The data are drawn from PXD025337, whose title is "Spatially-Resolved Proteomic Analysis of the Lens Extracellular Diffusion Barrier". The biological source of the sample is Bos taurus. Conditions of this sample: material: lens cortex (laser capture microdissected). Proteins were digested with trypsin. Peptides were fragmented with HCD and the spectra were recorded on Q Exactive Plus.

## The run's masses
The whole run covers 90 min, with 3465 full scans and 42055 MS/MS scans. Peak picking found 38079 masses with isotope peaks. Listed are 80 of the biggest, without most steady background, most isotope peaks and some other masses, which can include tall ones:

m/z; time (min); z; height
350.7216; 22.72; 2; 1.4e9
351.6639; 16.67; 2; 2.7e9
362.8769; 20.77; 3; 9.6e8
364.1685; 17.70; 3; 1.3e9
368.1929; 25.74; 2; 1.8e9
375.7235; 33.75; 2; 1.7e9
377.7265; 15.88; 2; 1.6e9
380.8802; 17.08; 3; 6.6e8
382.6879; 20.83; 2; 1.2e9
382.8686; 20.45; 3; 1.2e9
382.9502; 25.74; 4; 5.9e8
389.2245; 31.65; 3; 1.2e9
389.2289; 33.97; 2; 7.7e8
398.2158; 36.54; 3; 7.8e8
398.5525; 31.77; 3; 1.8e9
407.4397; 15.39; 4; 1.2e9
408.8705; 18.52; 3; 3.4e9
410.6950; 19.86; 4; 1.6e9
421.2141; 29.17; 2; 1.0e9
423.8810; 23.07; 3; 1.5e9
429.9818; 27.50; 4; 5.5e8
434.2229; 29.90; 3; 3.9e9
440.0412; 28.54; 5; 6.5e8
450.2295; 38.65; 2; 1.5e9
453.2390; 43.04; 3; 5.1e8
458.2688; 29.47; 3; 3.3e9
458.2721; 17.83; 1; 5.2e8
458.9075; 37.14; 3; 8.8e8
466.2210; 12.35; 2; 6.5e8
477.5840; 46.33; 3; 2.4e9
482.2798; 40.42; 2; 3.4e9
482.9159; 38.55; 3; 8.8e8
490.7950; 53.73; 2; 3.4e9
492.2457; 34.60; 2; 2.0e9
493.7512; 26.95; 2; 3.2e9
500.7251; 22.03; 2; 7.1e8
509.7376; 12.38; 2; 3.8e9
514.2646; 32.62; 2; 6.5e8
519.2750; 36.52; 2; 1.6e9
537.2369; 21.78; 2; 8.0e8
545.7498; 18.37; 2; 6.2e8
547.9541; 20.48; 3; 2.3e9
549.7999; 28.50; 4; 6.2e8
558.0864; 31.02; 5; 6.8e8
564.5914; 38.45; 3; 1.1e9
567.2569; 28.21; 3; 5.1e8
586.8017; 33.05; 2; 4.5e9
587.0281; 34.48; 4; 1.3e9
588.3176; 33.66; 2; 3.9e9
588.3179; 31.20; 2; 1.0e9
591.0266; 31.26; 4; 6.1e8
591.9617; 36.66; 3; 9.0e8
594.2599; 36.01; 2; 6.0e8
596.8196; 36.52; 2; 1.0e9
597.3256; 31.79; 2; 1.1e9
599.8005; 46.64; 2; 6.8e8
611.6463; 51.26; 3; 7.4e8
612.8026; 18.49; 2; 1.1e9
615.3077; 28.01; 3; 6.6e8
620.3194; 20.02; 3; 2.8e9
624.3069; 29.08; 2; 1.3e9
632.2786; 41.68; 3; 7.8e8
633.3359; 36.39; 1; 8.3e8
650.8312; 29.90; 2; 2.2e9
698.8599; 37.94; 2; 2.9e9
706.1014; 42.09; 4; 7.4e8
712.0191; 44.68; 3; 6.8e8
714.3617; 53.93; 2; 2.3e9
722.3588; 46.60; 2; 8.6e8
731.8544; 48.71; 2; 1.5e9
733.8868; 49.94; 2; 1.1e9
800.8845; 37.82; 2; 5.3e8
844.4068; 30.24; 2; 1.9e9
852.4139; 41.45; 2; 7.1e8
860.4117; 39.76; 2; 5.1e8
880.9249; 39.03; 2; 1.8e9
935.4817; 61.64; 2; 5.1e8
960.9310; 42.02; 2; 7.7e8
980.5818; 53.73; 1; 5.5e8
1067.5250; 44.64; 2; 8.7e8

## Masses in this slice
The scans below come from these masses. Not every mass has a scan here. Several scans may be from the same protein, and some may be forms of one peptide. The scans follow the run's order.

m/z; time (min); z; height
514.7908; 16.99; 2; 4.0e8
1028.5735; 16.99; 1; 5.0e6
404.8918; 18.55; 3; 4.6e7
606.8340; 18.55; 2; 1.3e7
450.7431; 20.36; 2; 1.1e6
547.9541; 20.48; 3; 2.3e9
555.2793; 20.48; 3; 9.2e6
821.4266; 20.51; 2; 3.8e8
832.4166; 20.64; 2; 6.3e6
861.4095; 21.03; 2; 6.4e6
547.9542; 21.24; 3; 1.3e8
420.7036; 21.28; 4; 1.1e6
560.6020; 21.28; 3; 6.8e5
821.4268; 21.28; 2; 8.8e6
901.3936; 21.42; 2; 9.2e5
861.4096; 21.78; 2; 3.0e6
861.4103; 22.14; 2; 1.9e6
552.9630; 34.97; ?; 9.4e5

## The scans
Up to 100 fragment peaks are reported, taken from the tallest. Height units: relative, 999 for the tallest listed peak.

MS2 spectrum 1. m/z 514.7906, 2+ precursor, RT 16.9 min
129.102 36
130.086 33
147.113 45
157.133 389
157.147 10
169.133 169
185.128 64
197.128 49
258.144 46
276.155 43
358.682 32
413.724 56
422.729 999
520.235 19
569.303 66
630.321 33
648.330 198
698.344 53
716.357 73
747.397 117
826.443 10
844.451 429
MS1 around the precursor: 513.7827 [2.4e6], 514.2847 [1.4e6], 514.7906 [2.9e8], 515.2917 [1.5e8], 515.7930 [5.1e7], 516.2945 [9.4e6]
Candidates:
1. AIPVSREEK (0.99)
Protein: Alpha-crystallin A chain (CRYAA, P02470)
Labelled peaks:
147.113	y1
276.155	y2
648.330	y5
747.397	y6
844.451	y7
422.729	y7^2+
185.128	b2
129.102	y1-18
130.086	y1-17
258.144	y2-18
630.321	y5-18
826.443	y7-18
413.724	y7-18^2+
157.133	a2
169.133	internal-PV-28
197.128	internal-PV
569.303	internal-PVSRE
698.344	internal-PVSREE

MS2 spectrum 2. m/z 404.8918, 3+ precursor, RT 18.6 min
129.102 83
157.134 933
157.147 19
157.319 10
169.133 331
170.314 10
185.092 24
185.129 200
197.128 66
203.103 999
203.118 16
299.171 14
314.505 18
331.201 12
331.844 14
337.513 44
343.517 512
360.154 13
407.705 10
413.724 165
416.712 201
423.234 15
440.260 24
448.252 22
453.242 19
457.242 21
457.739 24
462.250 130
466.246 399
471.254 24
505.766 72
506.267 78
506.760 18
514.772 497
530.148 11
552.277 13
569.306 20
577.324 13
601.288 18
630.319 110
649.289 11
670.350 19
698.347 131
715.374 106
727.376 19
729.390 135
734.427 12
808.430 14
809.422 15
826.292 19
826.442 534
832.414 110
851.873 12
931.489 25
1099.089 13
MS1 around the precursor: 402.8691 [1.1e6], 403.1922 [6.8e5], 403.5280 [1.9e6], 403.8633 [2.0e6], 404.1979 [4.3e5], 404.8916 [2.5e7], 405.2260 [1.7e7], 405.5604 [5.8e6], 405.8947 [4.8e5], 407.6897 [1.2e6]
Compared with scan 1, the neutral mass is about 184.09 Da heavier. Shared peaks include that scan's b2. Moved by the same mass, divided by the ion's charge: scan 1's y1 to 331.201 (y3 here), y5 to 832.414 (y7 here), y6 to 931.489 (y8 here), y7^2+ to 514.772 (y9^2+ here).
Candidates:
1. AIPVSREEKPS (0.99)
Protein: Alpha-crystallin A chain (CRYAA, P02470)
Labelled peaks:
203.103	y2
331.201	y3
832.414	y7
416.712	y7^2+
931.489	y8
466.246	y8^2+
514.772	y9^2+
343.517	y9^3+
185.129	b2
185.092	y2-18
727.376	y6-18
407.705	y7-18^2+
457.242	y8-18^2+
505.766	y9-18^2+
157.134	a2
169.133	internal-PV-28
197.128	internal-PV
440.260	internal-PVSR
569.306	internal-PVSRE
698.347	internal-PVSREE
506.267	y9-18^2+ M+1

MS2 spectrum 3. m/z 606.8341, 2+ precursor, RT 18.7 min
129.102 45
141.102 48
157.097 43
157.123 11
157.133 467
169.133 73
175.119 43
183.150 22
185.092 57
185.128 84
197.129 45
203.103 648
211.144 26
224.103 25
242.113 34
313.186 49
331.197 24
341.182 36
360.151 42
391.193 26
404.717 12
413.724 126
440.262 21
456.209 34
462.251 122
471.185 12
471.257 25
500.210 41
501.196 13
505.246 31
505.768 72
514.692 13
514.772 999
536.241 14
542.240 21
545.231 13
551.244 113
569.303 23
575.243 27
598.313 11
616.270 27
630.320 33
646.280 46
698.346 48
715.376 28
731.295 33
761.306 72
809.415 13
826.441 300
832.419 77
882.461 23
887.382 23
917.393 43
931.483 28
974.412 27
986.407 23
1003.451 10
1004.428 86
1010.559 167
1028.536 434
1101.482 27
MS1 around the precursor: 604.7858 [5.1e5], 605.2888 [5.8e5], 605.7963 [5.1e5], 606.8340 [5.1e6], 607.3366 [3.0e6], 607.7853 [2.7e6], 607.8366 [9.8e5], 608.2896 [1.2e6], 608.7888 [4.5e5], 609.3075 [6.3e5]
Same neutral mass as scan 2, in a different charge state and at about the same time. Shared peaks include that scan's b2, y2, y3, y7, y8 and y9^2+.
Candidates:
1. AIPVSREEKPS (0.98)
Protein: Alpha-crystallin A chain (CRYAA, P02470)
Labelled peaks:
203.103	y2
331.197	y3
832.419	y7
931.483	y8
1028.536	y9
514.772	y9^2+
185.128	b2
882.461	b8
1010.559	b9
185.092	y2-18
313.186	y3-18
505.768	y9-18^2+
157.133	a2
169.133	internal-PV-28
183.150	internal-IP-28
197.129	internal-PV
211.144	internal-IP
440.262	internal-PVSR
569.303	internal-PVSRE
698.346	internal-PVSREE

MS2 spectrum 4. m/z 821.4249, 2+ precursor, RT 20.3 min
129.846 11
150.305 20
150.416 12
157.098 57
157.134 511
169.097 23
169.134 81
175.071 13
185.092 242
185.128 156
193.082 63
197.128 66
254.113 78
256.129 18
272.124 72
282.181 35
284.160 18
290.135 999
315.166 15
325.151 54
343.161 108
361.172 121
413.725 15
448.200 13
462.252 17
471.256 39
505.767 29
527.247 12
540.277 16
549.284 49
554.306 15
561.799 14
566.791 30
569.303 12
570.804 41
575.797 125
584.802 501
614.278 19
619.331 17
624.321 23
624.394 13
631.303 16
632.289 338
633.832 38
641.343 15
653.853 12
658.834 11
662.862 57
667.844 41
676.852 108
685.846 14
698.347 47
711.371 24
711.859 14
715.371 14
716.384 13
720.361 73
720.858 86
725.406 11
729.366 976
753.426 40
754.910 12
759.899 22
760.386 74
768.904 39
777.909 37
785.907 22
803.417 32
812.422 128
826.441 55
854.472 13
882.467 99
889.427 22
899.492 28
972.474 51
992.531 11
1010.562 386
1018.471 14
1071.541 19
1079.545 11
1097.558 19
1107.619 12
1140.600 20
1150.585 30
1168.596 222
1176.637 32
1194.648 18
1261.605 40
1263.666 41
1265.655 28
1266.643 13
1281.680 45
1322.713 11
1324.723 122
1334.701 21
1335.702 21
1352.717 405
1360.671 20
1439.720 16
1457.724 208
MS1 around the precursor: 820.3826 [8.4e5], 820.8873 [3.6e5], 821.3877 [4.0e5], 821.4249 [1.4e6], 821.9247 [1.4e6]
Against scan 3, the neutral mass is about 429.18 Da heavier. Shared peaks include scan 3's b2, b8 and b9. Moved by the same mass: that scan's y2 to 632.289 (y7 here), y3 to 760.386 (y8 here), y7 to 1261.605 (y12 here), y8 to 1360.671 (y13 here), y9 to 1457.724 (y14 here).
Candidates:
1. AIPVSREEKPSSAPSS (0.99)
Protein: Alpha-crystallin A chain (CRYAA, P02470)
Labelled peaks:
193.082	y2
290.135	y3
361.172	y4
448.200	y5
632.289	y7
760.386	y8
889.427	y9
1018.471	y10
1261.605	y12
631.303	y12^2+
1360.671	y13
1457.724	y14
729.366	y14^2+
785.907	y15^2+
185.128	b2
282.181	b3
753.426	b7
882.467	b8
1010.562	b9
1107.619	b10
554.306	b10^2+
1194.648	b11
1281.680	b12
641.343	b12^2+
1352.717	b13
768.904	b15^2+
175.071	y2-18
272.124	y3-18
343.161	y4-18
614.278	y7-18
1439.720	y14-18
720.361	y14-18^2+
720.858	y14-17^2+
1176.637	b11-18
1263.666	b12-18
1334.701	b13-18
1335.702	b13-17
716.384	b14-18^2+
759.899	b15-18^2+
157.134	a2
854.472	a8
1324.723	a13
812.422	precursor-18^2+
157.098	internal-PS-28
169.097	internal-AP
169.134	internal-PV-28
185.092	internal-PS
197.128	internal-PV
256.129	internal-SAP
284.160	internal-PVS
527.247	internal-PSSAPS
569.303	internal-PVSRE
698.347	internal-PVSREE

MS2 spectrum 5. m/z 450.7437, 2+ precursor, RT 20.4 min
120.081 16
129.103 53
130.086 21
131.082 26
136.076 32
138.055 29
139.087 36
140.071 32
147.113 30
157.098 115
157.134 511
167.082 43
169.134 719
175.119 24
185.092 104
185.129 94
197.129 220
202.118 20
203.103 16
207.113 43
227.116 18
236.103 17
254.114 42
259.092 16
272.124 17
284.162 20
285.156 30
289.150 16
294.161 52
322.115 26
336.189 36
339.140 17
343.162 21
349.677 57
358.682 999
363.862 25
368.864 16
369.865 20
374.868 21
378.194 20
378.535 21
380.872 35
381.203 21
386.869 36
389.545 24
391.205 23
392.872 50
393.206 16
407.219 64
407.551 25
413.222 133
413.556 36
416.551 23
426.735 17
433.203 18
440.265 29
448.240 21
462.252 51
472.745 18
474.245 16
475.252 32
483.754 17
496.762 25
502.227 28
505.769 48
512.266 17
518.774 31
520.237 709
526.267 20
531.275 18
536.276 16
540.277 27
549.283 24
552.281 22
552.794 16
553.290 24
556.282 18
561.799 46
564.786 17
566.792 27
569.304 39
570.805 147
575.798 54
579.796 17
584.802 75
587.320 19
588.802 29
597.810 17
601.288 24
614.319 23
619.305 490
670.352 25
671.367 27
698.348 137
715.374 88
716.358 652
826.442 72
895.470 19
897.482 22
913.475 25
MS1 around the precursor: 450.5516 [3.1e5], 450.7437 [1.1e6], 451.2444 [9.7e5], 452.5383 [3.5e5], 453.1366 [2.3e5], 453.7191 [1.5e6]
Relative to scan 1, the neutral mass is about 128.09 Da lighter. Shared peaks include that scan's b2. Shifted by that mass, divided by the ion's charge: that scan's y5 to 520.237 (y4 here), y6 to 619.305 (y5 here), y7 to 716.358 (y6 here), y7^2+ to 358.682 (y6^2+ here).
Candidates:
1. AIPVSREE (0.95)
Protein: Alpha-crystallin A chain (CRYAA, P02470)
Labelled peaks:
433.203	y3
520.237	y4
619.305	y5
716.358	y6
358.682	y6^2+
185.129	b2
259.092	y2-18
502.227	y4-18
698.348	y6-18
349.677	y6-18^2+
157.134	a2
169.134	internal-PV-28
197.129	internal-PV
284.162	internal-PVS
440.265	internal-PVSR
569.304	internal-PVSRE

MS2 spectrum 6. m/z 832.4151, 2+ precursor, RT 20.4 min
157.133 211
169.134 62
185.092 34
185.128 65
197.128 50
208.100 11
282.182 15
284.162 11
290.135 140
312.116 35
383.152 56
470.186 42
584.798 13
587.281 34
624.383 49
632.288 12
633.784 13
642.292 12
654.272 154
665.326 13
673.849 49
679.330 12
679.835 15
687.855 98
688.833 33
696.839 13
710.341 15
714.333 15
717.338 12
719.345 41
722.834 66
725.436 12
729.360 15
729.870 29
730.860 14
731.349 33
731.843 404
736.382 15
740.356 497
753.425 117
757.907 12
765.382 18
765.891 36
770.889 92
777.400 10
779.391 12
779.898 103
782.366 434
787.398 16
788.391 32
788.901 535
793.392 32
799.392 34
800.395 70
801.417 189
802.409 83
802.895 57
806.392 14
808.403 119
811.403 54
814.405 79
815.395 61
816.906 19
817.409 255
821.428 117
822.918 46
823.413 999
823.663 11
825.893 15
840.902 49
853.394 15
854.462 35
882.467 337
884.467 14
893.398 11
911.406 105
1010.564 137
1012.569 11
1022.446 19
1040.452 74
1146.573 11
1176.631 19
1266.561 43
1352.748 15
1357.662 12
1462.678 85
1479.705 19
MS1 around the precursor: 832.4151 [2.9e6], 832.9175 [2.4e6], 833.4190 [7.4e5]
Candidates: not identified

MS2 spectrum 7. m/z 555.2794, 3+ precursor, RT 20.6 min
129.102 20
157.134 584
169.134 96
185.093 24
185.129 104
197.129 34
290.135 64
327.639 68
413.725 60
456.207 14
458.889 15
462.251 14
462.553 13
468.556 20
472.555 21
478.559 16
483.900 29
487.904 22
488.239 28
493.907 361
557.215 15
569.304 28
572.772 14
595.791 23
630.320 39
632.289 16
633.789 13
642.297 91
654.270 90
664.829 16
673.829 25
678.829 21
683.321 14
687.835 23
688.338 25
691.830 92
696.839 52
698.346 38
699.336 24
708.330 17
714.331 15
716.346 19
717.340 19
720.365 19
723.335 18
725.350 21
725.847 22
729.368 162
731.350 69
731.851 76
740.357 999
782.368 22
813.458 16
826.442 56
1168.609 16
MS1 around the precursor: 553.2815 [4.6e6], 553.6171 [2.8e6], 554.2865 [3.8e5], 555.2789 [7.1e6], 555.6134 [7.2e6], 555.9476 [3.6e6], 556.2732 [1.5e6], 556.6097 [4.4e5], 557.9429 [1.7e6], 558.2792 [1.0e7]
Candidates: unidentified

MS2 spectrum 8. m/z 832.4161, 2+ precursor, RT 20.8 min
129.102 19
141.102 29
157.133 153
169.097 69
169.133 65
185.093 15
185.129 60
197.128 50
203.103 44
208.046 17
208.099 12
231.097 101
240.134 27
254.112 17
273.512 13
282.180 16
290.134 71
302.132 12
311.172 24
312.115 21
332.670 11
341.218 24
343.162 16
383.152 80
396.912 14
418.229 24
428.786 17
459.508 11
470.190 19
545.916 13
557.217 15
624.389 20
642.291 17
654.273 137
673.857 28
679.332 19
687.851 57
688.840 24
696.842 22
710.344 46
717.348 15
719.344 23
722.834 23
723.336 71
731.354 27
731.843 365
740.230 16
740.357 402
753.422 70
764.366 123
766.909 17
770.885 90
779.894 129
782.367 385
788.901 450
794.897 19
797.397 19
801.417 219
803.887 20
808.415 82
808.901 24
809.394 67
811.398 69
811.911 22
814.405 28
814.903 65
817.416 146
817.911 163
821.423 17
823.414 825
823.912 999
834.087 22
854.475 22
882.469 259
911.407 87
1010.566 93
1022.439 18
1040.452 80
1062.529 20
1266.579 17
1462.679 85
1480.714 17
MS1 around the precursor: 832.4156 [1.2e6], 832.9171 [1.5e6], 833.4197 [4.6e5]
Candidates: not identified

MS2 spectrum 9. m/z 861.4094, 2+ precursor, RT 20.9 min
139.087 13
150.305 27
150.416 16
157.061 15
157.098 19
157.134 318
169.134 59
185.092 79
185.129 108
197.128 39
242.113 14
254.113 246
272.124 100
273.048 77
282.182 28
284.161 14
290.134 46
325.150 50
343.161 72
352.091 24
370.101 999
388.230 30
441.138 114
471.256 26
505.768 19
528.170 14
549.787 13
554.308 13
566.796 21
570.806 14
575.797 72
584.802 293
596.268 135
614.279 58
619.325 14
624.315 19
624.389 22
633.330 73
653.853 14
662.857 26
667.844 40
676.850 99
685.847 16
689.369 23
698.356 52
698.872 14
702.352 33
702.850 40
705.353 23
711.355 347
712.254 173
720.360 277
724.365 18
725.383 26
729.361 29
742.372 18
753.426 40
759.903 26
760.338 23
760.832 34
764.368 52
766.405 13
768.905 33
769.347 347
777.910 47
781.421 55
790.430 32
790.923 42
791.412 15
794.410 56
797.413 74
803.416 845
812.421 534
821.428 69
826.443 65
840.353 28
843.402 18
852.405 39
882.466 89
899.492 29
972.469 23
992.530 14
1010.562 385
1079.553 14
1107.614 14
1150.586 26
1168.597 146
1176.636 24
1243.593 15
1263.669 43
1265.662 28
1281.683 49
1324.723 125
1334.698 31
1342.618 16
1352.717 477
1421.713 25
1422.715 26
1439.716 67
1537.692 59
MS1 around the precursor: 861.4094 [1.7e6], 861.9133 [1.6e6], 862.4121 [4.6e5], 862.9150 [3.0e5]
Against scan 4, the neutral mass is about 79.97 Da heavier. The peaks in common include that scan's b3, b7, b8, b9, b10, b10^2+, b12 and b13. Moved by the same mass: that scan's y2 to 273.048, y3 to 370.101, y4 to 441.138, y5 to 528.170, y7 to 712.254.
Candidates:
1. AIPVSREEKPSSAPS(+79.97)S (0.95)
Protein: Alpha-crystallin A chain (CRYAA, P02470)
Labelled peaks:
273.048	y2
370.101	y3
441.138	y4
528.170	y5
712.254	y7
840.353	y8
1537.692	y14
769.347	y14^2+
185.129	b2
282.182	b3
753.426	b7
882.466	b8
1010.562	b9
1107.614	b10
554.308	b10^2+
1281.683	b12
1352.717	b13
725.383	b14^2+
272.124	y3-98
352.091	y3-18
343.161	y4-98
614.279	y7-98
742.372	y8-98
1243.593	y12-98
1439.716	y14-98
720.360	y14-98^2+
760.338	y14-18^2+
760.832	y14-17^2+
1176.636	b11-18
1263.669	b12-18
1334.698	b13-18
759.903	b15-98^2+
157.134	a2
1324.723	a13
812.421	precursor-98^2+
852.405	precursor-18^2+
157.098	internal-PS-28
169.134	internal-PV-28
185.092	internal-PS
197.128	internal-PV
284.161	internal-PVS

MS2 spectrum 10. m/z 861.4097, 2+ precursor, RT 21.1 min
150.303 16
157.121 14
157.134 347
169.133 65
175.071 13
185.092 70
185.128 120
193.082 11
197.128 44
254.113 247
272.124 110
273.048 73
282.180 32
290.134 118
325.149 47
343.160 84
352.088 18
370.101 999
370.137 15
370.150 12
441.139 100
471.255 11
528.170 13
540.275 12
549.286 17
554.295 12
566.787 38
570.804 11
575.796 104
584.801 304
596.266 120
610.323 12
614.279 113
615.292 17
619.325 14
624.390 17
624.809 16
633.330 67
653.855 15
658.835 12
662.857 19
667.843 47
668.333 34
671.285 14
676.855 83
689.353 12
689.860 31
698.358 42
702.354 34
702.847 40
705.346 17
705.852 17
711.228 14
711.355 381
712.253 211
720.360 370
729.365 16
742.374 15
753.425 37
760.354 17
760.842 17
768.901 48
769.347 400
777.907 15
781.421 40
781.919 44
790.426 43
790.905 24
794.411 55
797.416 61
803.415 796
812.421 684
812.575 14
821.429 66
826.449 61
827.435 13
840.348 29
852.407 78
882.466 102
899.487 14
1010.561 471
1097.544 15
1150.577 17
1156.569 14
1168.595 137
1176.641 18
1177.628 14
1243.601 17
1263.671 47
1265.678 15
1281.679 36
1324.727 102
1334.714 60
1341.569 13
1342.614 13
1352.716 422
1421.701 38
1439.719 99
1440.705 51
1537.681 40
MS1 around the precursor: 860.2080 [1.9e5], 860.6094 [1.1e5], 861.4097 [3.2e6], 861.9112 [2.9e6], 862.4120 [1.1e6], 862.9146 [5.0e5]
The same precursor as scan 9 and at about the same time. The peaks in common include scan 9's y2, y3, y4, y5, y7, y8, y14 and y14^2+.
Candidates:
1. AIPVSREEKPSSAPS(+79.97)S (0.95)
2. AIPVSREEKPSSAPSS(+79.97) (0.05)
Protein: Alpha-crystallin A chain (CRYAA, P02470)
Labelled peaks (first sequence):
273.048	y2
370.101	y3
441.139	y4
528.170	y5
712.253	y7
840.348	y8
1341.569	y12
671.285	y12^2+
1537.681	y14
769.347	y14^2+
185.128	b2
282.180	b3
753.425	b7
882.466	b8
1010.561	b9
1281.679	b12
1352.716	b13
676.855	b13^2+
175.071	y2-98
272.124	y3-98
352.088	y3-18
343.160	y4-98
614.279	y7-98
742.374	y8-98
1243.601	y12-98
1439.719	y14-98
720.360	y14-98^2+
1176.641	b11-18
1177.628	b11-17
1263.671	b12-18
1334.714	b13-18
157.134	a2
1324.727	a13
812.421	precursor-98^2+
852.407	precursor-18^2+
169.133	internal-PV-28
185.092	internal-PS
197.128	internal-PV

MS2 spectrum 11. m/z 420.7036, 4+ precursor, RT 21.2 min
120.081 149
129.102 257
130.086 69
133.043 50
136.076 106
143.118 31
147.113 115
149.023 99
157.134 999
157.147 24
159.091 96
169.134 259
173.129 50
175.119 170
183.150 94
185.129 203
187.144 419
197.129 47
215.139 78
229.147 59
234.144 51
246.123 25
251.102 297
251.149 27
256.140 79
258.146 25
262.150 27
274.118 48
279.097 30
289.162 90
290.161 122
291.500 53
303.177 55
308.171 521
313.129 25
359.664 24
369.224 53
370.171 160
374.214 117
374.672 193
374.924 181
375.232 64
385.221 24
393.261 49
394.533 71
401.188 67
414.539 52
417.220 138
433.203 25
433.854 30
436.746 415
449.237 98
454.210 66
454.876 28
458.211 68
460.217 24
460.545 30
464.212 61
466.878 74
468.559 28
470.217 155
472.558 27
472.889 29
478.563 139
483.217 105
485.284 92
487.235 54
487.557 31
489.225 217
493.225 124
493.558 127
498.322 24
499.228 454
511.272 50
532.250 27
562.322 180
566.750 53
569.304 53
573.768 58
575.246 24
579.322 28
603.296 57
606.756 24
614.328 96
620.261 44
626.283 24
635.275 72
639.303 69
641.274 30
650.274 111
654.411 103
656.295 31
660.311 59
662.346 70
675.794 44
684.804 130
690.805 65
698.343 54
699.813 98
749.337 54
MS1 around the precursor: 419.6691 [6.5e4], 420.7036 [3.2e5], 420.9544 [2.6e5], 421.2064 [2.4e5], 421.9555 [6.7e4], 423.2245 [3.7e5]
Candidates: unassigned

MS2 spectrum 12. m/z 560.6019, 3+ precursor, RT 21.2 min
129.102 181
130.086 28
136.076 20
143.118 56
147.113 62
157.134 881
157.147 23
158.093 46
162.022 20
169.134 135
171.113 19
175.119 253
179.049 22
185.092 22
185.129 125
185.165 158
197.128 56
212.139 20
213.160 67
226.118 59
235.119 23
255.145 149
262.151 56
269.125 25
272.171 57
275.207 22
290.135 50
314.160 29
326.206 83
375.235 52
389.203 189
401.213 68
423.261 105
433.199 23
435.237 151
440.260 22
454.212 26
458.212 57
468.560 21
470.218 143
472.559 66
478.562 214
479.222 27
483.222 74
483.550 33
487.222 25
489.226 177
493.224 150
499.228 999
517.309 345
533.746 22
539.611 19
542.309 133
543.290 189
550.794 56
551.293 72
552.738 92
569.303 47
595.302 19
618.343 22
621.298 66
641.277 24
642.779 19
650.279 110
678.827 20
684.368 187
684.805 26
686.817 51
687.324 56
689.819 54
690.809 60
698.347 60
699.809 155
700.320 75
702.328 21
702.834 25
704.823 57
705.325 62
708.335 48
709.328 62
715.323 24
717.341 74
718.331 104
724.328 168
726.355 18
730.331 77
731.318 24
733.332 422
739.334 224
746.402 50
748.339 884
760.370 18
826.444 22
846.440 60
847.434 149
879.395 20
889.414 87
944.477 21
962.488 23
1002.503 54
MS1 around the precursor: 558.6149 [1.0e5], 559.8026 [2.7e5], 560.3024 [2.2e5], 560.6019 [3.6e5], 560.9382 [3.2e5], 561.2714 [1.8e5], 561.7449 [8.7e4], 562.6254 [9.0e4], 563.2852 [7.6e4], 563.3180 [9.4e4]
Candidates:
1. AIPVSREEKPSSAPSS plus a calcium ion in place of two protons (+37.947 Da), site not determined (0.40)
2. none of these (0.60)
Protein: Alpha-crystallin A chain (CRYAA, P02470), if the peptide is right
Labelled peaks:
290.135	y3
889.414	y9
650.279	y12^2+
699.809	y13^2+
748.339	y14^2+
499.228	y14^3+
185.129	b2
641.277	y12-18^2+
690.809	y13-18^2+
739.334	y14-18^2+
687.324	b13-17^2+
157.134	a2
440.260	internal-PVSR

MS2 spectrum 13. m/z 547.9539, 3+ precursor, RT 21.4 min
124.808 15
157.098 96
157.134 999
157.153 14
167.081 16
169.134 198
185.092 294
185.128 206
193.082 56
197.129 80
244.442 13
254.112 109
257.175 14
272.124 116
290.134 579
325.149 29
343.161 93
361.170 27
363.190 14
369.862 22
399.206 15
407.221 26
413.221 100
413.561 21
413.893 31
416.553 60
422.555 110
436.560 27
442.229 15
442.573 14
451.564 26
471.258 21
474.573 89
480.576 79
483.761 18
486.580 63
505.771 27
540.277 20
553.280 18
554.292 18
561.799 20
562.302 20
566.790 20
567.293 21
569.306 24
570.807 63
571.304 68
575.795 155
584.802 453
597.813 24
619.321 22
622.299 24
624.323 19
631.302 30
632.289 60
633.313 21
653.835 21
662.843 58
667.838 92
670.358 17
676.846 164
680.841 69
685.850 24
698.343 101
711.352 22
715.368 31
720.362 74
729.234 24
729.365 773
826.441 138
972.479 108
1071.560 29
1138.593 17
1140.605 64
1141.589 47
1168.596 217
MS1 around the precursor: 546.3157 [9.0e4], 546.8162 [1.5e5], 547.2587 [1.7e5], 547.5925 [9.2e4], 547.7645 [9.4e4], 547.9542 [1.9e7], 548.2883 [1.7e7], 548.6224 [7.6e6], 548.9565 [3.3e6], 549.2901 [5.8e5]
Same neutral mass as scan 4, at another charge. The peaks in common include scan 4's b2, y2, y3, y4, y7, y12^2+ and y14^2+.
Candidates:
1. AIPVSREEKPSSAPSS (0.90)
Protein: Alpha-crystallin A chain (CRYAA, P02470)
Labelled peaks:
193.082	y2
290.134	y3
361.170	y4
632.289	y7
631.302	y12^2+
680.841	y13^2+
729.365	y14^2+
486.580	y14^3+
185.128	b2
272.124	y3-18
343.161	y4-18
622.299	y12-18^2+
720.362	y14-18^2+
157.134	a2
157.098	internal-PS-28
167.081	internal-PS-18
169.134	internal-PV-28
185.092	internal-PS
197.129	internal-PV
442.229	internal-EKPS
569.306	internal-PVSRE
698.343	internal-PVSREE

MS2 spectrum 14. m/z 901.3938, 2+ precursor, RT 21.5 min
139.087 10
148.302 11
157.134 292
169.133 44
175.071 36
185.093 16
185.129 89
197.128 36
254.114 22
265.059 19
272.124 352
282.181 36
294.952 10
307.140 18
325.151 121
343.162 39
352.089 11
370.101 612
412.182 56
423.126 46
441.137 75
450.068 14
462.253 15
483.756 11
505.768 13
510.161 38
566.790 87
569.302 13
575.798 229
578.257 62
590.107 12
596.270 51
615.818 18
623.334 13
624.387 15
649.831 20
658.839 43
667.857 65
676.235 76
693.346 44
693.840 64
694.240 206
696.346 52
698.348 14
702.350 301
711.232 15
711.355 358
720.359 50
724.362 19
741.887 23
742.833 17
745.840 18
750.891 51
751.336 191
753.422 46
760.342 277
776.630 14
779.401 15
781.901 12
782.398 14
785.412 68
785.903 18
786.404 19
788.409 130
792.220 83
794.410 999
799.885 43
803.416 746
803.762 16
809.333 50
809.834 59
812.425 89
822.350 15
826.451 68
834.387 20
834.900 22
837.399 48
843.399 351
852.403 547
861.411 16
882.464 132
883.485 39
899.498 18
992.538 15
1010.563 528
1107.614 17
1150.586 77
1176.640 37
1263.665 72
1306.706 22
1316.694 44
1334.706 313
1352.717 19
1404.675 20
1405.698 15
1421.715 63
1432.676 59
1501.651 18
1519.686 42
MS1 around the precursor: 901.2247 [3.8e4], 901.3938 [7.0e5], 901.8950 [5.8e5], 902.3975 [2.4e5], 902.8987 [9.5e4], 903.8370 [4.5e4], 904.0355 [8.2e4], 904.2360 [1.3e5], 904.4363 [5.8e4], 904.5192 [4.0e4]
Against scan 10, the neutral mass is about 79.97 Da heavier. The peaks in common include that scan's b2, b3, b7, b8, b9, y3 and y4. Moved by the same mass, divided by the ion's charge: scan 10's b13 to 1432.676, y7 to 792.220, y14^2+ to 809.333.
Candidates:
1. AIPVSREEKPSS(+79.97)APS(+79.97)S (0.55)
2. AIPVSREEKPS(+79.97)SAPS(+79.97)S (0.40)
Protein: Alpha-crystallin A chain (CRYAA, P02470)
Labelled peaks (first sequence):
370.101	y3
441.137	y4
792.220	y7
809.333	y14^2+
185.129	b2
282.181	b3
624.387	b6
753.422	b7
882.464	b8
1010.563	b9
1107.614	b10
1432.676	b13
175.071	y2-98
272.124	y3-98
352.089	y3-18
343.162	y4-98
423.126	y4-18
510.161	y5-98
694.240	y7-98
822.350	y8-98
1519.686	y14-98
760.342	y14-98^2+
992.538	b9-18
1176.640	b11-18
1263.665	b12-98
1334.706	b13-98
667.857	b13-98^2+
799.885	b15-98^2+
157.134	a2
852.403	precursor-98^2+
169.133	internal-PV-28
185.093	internal-PS
197.128	internal-PV
265.059	internal-PS(+79.97)
569.302	internal-PVSRE
698.348	internal-PVSREE
809.834	y14^2+ M+1

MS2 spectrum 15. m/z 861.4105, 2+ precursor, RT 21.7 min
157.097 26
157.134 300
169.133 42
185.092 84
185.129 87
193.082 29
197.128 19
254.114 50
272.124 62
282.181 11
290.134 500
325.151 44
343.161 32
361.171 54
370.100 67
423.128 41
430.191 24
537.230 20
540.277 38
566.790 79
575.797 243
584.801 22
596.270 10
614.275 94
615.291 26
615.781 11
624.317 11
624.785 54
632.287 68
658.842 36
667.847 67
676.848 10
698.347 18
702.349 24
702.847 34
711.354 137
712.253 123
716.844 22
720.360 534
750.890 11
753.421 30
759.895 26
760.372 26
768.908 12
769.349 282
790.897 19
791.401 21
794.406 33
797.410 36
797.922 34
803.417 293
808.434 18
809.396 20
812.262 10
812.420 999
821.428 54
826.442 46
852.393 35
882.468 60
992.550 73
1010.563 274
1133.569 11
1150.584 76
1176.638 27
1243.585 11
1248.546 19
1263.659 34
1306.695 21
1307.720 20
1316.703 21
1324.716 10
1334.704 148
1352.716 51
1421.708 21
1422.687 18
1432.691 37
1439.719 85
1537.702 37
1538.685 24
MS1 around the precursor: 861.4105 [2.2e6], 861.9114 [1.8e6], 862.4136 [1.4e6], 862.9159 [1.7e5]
The same precursor as scan 10. A modification may sit on another residue here, which would move the fragments between the two sites. Recurring here: scan 10's b2, b3, b7, b8, b9, y7, y14 and y14^2+.
Candidates:
1. AIPVSREEKPS(+79.97)SAPSS (0.55)
2. AIPVSREEKPSS(+79.97)APSS (0.45)
Protein: Alpha-crystallin A chain (CRYAA, P02470)
Labelled peaks (first sequence):
193.082	y2
290.134	y3
361.171	y4
712.253	y7
1537.702	y14
769.349	y14^2+
185.129	b2
282.181	b3
753.421	b7
882.468	b8
1010.563	b9
1432.691	b13
716.844	b13^2+
272.124	y3-18
343.161	y4-18
430.191	y5-18
614.275	y7-98
1243.585	y12-98
1439.719	y14-98
720.360	y14-98^2+
992.550	b9-18
1176.638	b11-98
1263.659	b12-98
1334.704	b13-98
759.895	b15-98^2+
157.134	a2
812.420	precursor-98^2+
157.097	internal-PS-28
169.133	internal-PV-28
185.092	internal-PS
197.128	internal-PV
423.128	internal-PS(+79.97)SA
698.347	internal-PVSREE

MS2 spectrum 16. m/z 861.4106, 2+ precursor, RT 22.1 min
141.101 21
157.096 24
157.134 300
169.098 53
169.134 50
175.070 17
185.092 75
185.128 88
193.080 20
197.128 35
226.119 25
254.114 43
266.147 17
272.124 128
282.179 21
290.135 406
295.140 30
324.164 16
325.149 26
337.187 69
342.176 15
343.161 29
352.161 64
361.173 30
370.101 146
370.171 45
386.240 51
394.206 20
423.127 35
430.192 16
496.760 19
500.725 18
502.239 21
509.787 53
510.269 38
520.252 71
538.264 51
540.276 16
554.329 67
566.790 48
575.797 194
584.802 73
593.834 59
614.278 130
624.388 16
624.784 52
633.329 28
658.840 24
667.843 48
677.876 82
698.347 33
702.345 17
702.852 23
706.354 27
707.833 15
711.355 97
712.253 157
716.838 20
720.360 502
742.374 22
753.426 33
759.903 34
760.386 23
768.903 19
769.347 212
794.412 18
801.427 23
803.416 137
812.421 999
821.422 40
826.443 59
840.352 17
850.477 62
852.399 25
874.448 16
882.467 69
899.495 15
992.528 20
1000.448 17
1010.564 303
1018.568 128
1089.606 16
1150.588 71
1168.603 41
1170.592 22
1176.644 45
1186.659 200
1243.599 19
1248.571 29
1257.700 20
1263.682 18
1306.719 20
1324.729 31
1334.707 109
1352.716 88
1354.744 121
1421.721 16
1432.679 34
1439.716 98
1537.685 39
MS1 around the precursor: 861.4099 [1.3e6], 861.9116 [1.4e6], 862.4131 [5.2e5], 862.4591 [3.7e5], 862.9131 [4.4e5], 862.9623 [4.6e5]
The same precursor as scan 10. A modification may sit on another residue here, which would move the fragments between the two sites. The peaks in common include that scan's b3, b7, b8, b9, y7, y8, y14 and y14^2+.
Candidates:
1. AIPVSREEKPSS(+79.97)APSS (0.55)
2. AIPVSREEKPS(+79.97)SAPSS (0.35)
3. AIPVSREEKPSSAPS(+79.97)S (0.05)
Protein: Alpha-crystallin A chain (CRYAA, P02470)
Labelled peaks (first sequence):
193.080	y2
290.135	y3
361.173	y4
712.253	y7
840.352	y8
1537.685	y14
769.347	y14^2+
185.128	b2
282.179	b3
624.388	b6
753.426	b7
882.467	b8
1010.564	b9
1432.679	b13
716.838	b13^2+
175.070	y2-18
272.124	y3-18
343.161	y4-18
430.192	y5-98
614.278	y7-98
742.374	y8-98
1000.448	y10-98
500.725	y10-98^2+
1243.599	y12-98
1439.716	y14-98
720.360	y14-98^2+
1089.606	b10-18
1176.644	b11-18
1263.682	b12-98
1334.707	b13-98
707.833	b13-18^2+
759.903	b15-98^2+
157.134	a2
812.421	precursor-98^2+
852.399	precursor-18^2+
141.101	internal-AP-28
157.096	internal-PS-28
169.098	internal-AP
169.134	internal-PV-28
185.092	internal-PS
197.128	internal-PV
423.127	internal-PSS(+79.97)A
698.347	internal-PVSREE

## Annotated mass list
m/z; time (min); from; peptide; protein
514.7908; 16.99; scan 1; AIPVSREEK; CRYAA
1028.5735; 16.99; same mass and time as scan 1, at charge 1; AIPVSREEK; CRYAA
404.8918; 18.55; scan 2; AIPVSREEKPS; CRYAA
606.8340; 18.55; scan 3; AIPVSREEKPS; CRYAA
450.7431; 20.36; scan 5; AIPVSREE; CRYAA
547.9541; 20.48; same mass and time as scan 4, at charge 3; AIPVSREEKPSSAPSS; CRYAA
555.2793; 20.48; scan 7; unknown; -
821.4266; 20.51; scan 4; AIPVSREEKPSSAPSS; CRYAA
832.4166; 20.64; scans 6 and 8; unknown; -
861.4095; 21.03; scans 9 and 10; AIPVSREEKPSSAPS(+79.97)S; CRYAA
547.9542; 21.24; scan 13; AIPVSREEKPSSAPSS; CRYAA
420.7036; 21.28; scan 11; unknown; -
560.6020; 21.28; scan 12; AIPVSREEKPSSAPSS with a calcium ion in place of two protons (+37.947 Da) (unlocalised) (only a guess); CRYAA, if the peptide is right
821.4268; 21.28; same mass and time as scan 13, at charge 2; AIPVSREEKPSSAPSS; CRYAA
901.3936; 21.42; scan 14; AIPVSREEKPSS(+79.97)APS(+79.97)S (site uncertain); CRYAA
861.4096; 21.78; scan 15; AIPVSREEKPS(+79.97)SAPSS (site uncertain); CRYAA
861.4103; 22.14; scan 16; AIPVSREEKPSS(+79.97)APSS (site uncertain); CRYAA
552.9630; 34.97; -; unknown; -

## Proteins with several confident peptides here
- Scans 1, 2, 3, 4, 5, 9, 10, 13, 14, 15 and 16: 4 peptides of Alpha-crystallin A chain (CRYAA, P02470). These scans cover residues 158-173 of its 173 residues. Scan 12 may belong here too.